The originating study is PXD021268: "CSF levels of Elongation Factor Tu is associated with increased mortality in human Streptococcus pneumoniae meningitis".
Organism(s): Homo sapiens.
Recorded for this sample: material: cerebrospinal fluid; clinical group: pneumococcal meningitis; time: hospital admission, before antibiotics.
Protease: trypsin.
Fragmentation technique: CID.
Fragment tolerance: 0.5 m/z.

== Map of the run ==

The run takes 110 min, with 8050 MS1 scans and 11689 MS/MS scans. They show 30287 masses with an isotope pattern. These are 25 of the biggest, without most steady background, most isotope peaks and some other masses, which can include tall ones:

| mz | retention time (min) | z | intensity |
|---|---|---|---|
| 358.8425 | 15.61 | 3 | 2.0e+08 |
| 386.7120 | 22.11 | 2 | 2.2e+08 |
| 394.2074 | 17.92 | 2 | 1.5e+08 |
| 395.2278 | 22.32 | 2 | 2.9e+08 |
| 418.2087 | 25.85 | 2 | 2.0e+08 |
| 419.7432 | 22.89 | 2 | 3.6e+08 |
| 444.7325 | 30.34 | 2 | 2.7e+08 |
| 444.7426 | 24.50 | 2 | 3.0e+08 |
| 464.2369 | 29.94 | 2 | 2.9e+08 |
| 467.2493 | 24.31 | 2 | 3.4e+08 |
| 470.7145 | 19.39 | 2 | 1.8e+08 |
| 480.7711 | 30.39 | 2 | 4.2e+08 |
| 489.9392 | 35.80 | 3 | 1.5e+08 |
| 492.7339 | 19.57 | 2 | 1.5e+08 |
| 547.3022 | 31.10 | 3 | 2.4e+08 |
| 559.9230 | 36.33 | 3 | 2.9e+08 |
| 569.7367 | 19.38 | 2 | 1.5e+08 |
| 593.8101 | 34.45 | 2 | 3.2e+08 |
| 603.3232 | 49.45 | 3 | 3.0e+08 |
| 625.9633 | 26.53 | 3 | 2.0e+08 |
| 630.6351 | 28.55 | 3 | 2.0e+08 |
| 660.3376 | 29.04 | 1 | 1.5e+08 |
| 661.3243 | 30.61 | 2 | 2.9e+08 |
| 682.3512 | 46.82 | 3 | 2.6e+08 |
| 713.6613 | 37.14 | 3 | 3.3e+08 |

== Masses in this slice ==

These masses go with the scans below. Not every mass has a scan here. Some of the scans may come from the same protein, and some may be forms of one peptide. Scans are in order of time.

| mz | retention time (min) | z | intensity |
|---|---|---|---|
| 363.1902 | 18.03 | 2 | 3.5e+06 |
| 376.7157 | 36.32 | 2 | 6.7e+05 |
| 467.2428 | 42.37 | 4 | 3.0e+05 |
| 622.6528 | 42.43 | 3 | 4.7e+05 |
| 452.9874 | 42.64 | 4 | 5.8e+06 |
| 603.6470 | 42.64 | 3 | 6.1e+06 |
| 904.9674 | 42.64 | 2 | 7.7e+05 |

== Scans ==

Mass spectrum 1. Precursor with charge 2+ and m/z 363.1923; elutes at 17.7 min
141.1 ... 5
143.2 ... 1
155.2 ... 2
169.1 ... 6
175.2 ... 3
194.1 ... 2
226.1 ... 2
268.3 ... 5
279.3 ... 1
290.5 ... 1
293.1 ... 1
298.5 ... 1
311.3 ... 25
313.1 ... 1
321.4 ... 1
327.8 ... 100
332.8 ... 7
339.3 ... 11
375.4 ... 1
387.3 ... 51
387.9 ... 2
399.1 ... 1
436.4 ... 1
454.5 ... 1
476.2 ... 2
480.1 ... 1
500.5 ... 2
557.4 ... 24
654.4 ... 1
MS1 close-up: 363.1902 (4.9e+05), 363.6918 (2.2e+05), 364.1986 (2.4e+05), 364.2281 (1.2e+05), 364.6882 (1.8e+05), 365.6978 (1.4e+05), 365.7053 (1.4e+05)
Possible sequences:
* LPGAPDR [65%]
* APTPSPR [10%]
More than one sequence is compatible with the scan.
From: Ras-related protein Rab-34, isoform NARR (RAB34, P0DI83), if the peptide is right
Interpreted peaks under the best match: 387.3 [y3] | 311.3 [a4] | 339.3 [b4] | 268.3 [b3] | 175.2 [y1] | 194.1 [b2-NH3]

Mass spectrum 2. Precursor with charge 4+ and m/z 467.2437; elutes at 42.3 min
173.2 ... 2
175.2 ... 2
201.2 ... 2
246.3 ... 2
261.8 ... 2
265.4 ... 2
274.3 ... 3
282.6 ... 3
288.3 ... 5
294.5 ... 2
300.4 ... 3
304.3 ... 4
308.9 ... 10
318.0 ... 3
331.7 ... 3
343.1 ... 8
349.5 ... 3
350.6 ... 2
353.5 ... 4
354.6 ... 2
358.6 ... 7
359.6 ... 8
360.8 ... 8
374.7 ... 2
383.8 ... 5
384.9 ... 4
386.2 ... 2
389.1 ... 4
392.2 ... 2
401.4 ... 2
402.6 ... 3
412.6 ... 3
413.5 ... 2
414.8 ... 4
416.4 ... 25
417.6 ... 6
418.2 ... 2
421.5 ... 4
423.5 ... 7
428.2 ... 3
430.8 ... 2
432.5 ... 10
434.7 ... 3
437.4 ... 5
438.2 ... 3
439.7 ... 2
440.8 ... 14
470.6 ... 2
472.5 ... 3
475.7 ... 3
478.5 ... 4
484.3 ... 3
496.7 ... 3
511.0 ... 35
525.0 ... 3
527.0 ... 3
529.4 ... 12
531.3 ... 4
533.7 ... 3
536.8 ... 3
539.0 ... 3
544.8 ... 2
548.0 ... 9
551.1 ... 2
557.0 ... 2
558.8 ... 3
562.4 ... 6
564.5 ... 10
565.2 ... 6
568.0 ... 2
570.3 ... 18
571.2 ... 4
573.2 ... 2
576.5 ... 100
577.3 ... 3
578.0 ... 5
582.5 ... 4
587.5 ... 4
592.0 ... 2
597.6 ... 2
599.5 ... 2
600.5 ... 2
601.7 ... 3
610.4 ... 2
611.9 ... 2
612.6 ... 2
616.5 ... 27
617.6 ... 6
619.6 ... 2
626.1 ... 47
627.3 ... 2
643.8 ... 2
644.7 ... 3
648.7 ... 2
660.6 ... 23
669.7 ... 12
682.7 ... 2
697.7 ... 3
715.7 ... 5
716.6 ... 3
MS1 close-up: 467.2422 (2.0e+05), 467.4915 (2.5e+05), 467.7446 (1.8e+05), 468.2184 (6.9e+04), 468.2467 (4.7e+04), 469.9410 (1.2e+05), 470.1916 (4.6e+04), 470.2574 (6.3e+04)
Possible sequences:
* (cam)-ARPHAWPFMVSLQLR [45%]
* ARPH(cam)AWPFMVSLQLR [20%]
Positional isomers that this scan does not fully resolve.
From: Neutrophil elastase (ELANE, P08246), if the peptide is right
Interpreted peaks under the best match: 576.5 [b9^2] | 626.1 [b10^2] | 511.0 [b8^2] | 616.5 [y5] | 416.4 [y3] | 660.6 [b11-H2O^2] | 529.4 [y4] | 669.7 [b11^2] | 308.9 [y5^2] | 417.6 [y3+i] | 617.6 [y5+i] | 288.3 [y2]

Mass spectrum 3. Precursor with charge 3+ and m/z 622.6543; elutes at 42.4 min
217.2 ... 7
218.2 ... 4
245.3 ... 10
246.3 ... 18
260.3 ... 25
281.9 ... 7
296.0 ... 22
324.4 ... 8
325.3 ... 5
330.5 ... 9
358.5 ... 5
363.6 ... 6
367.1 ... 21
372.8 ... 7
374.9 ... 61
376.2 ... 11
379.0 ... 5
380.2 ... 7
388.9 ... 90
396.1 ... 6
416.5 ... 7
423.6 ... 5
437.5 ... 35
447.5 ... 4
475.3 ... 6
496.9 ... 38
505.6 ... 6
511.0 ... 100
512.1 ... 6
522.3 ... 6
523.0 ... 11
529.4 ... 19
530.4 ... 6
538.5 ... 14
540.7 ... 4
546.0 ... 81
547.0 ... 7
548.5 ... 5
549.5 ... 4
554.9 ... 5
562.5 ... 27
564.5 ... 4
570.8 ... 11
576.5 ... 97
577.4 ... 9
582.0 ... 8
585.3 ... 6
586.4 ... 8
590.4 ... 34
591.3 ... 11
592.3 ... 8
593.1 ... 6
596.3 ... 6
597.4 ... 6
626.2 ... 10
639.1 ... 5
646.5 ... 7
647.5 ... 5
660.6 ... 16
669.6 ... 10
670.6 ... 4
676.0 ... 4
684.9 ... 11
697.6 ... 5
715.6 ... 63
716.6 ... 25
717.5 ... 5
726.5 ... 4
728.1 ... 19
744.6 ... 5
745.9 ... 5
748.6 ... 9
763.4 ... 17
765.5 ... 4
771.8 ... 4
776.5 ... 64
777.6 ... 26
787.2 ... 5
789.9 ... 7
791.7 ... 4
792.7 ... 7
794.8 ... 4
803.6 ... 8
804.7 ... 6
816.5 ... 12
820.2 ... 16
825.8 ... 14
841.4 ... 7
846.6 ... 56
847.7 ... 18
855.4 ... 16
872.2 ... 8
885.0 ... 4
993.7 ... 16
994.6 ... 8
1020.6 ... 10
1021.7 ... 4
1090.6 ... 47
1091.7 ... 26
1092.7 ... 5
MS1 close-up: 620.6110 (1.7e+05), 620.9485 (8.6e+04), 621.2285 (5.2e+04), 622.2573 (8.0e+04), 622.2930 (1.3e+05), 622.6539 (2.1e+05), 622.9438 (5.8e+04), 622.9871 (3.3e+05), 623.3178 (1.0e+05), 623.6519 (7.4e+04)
Possible sequences:
* ARPH(cam)AWPFMVSLQLR [50%]
* (cam)-ARPHAWPFMVSLQLR [35%]
Positional isomers that this scan does not fully resolve.
From: Neutrophil elastase (ELANE, P08246)
Interpreted peaks under the best match: 511.0 [b8^2] | 576.5 [b9^2] | 388.9 [b6^2] | 546.0 [y9^2] | 776.5 [b6] | 715.6 [y6] | 846.6 [b14^2 or y7] | 1090.6 [y9] | 437.5 [b7^2] | 590.4 [b5] | 777.6 [b6+i] | 1091.7 [y9+i] | 260.3 [b4^2] | 716.6 [y6+i] | 296.0 [b5^2] | 529.4 [y4] | 660.6 [b11-H2O^2] | 820.2 [y13^2] | 993.7 [y8] | 591.3 [b5+i] | 626.2 [b10^2] | 1020.6 [b8] | 669.6 [b11^2] | 994.6 [y8+i] | 416.5 [y3] | 530.4 [y4+i] | 639.1 [y10^2] | 1021.7 [b8+i]

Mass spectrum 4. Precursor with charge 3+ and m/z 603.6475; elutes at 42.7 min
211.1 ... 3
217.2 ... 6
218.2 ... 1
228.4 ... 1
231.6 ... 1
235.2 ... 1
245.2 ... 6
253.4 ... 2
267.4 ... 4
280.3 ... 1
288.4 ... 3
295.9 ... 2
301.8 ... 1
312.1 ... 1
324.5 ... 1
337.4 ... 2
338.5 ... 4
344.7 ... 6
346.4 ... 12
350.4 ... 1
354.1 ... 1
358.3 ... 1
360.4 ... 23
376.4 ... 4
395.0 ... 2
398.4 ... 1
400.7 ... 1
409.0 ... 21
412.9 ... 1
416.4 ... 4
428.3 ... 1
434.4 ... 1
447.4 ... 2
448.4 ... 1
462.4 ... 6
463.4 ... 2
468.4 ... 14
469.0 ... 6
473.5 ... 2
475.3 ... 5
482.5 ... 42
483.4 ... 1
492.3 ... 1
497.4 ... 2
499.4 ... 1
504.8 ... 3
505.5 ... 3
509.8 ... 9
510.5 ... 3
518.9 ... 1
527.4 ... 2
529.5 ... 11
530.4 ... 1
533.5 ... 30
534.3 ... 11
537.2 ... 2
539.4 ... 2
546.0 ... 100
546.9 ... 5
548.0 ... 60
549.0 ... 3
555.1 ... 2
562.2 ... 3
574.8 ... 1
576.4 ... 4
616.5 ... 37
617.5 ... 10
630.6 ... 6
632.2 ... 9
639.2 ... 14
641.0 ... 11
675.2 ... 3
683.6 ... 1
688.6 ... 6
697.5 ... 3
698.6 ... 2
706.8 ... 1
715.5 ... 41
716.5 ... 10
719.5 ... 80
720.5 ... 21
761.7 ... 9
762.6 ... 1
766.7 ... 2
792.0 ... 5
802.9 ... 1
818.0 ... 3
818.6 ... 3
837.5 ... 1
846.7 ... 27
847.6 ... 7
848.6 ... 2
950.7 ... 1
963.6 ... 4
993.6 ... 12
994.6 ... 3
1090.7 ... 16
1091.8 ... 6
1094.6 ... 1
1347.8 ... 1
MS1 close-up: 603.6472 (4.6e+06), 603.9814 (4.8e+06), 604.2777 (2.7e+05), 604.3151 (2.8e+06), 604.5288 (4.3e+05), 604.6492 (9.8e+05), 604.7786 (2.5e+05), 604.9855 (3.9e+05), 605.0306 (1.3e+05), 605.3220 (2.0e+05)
Possible sequences:
* ARPHAWPFMVSLQLR [99%]
From: Neutrophil elastase (ELANE, P08246)
Interpreted peaks: 546.0 [y9^2] | 719.5 [b6] | 548.0 [b9^2] | 482.5 [b8^2] | 715.5 [y6] | 616.5 [y5] | 533.5 [b5] | 846.7 [y7] | 360.4 [b6^2] | 409.0 [b7^2] | 720.5 [b6+i] | 1090.7 [y9] | 639.2 [y10^2] | 993.6 [y8] | 529.5 [y4] | 641.0 [b11^2] | 534.3 [b5+i] | 716.5 [y6+i] | 617.5 [y5+i] | 761.7 [b13^2] | 632.2 [b11-H2O^2] | 847.6 [y7+i] | 1091.8 [y9+i] | 688.6 [b12-H2O^2] | 462.4 [b4] | 963.6 [b8] | 416.4 [y3] | 818.0 [b14^2] | 288.4 [y2] | 994.6 [y8+i] | 497.4 [y8^2] | 463.4 [b4+i] | 530.4 [y4+i] | 1094.6 [b9]

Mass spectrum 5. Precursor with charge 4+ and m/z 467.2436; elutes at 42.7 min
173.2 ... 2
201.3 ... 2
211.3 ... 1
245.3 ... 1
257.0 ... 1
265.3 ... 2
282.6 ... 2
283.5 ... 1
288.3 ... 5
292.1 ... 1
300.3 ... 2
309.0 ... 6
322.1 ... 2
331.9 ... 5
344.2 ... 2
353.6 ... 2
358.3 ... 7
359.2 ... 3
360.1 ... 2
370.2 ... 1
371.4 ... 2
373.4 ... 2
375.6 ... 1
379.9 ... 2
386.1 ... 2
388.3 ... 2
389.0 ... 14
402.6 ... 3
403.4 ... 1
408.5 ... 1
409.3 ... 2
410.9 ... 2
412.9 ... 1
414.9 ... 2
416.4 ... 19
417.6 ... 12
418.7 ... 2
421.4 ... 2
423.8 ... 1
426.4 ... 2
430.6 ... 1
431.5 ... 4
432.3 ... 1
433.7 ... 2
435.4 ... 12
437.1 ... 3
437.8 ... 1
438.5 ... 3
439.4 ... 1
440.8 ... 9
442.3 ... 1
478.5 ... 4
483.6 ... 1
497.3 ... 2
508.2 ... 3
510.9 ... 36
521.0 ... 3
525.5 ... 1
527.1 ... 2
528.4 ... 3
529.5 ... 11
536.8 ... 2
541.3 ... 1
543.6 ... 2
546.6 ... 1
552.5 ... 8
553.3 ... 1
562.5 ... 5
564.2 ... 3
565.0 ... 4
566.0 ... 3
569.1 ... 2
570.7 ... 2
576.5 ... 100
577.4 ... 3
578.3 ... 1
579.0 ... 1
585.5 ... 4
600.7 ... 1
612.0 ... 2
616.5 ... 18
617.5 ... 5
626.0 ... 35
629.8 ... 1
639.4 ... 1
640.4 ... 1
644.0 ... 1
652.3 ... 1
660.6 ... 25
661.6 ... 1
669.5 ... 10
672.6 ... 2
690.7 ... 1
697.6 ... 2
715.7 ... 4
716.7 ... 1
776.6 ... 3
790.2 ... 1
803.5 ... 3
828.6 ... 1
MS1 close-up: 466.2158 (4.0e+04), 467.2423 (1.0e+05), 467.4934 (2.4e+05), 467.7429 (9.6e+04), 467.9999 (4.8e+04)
Possible sequences:
* (cam)-ARPHAWPFMVSLQLR [40%]
* ARPH(cam)AWPFMVSLQLR [25%]
Positional isomers that this scan does not fully resolve.
From: Neutrophil elastase (ELANE, P08246), if the peptide is right
Interpreted peaks under the best match: 576.5 [b9^2] | 510.9 [b8^2] | 626.0 [b10^2] | 660.6 [b11-H2O^2] | 416.4 [y3] | 616.5 [y5] | 389.0 [b6^2] | 529.5 [y4] | 669.5 [b11^2] | 288.3 [y2] | 617.5 [y5+i] | 715.7 [y6] | 776.6 [b6] | 716.7 [y6+i]

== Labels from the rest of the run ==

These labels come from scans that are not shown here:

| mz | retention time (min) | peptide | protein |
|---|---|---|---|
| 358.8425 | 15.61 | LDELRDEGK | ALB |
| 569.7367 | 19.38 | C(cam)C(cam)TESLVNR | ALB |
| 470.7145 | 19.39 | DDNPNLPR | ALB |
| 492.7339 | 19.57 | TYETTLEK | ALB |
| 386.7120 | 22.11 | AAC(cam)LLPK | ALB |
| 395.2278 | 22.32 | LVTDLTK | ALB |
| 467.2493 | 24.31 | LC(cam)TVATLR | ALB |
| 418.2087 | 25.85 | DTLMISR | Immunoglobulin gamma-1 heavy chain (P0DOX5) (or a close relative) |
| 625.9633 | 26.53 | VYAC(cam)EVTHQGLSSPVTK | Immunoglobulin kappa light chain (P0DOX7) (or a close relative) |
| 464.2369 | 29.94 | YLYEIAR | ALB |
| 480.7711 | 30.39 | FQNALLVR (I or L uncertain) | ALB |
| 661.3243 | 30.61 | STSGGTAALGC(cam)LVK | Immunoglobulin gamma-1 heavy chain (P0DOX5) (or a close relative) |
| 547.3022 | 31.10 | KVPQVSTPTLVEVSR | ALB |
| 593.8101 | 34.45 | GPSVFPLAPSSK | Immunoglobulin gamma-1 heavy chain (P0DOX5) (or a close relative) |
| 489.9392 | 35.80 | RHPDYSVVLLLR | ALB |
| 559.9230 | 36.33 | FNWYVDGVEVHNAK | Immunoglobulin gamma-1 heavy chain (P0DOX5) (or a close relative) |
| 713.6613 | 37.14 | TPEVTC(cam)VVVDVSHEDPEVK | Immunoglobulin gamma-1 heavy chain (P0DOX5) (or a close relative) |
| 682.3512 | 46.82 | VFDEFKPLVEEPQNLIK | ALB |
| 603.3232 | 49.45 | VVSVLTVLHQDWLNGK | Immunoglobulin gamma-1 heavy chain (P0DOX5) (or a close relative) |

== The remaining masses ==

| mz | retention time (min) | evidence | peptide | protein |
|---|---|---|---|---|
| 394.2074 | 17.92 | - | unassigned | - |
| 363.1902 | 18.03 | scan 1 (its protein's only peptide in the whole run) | LPGAPDR (uncertain) | RAB34, if the peptide is right (rests on one peptide) |
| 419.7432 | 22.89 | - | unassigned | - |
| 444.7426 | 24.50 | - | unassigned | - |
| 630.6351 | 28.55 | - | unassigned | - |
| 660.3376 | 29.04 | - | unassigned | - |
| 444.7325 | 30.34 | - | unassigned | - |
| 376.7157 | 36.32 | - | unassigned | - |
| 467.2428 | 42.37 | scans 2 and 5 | (cam)-ARPHAWPFMVSLQLR (only a guess) | ELANE, if the peptide is right |
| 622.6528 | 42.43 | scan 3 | ARPH(cam)AWPFMVSLQLR (site uncertain) | ELANE |
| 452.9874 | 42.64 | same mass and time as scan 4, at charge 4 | ARPHAWPFMVSLQLR | ELANE |
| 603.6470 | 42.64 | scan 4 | ARPHAWPFMVSLQLR | ELANE |
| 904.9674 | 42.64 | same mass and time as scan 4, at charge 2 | ARPHAWPFMVSLQLR | ELANE |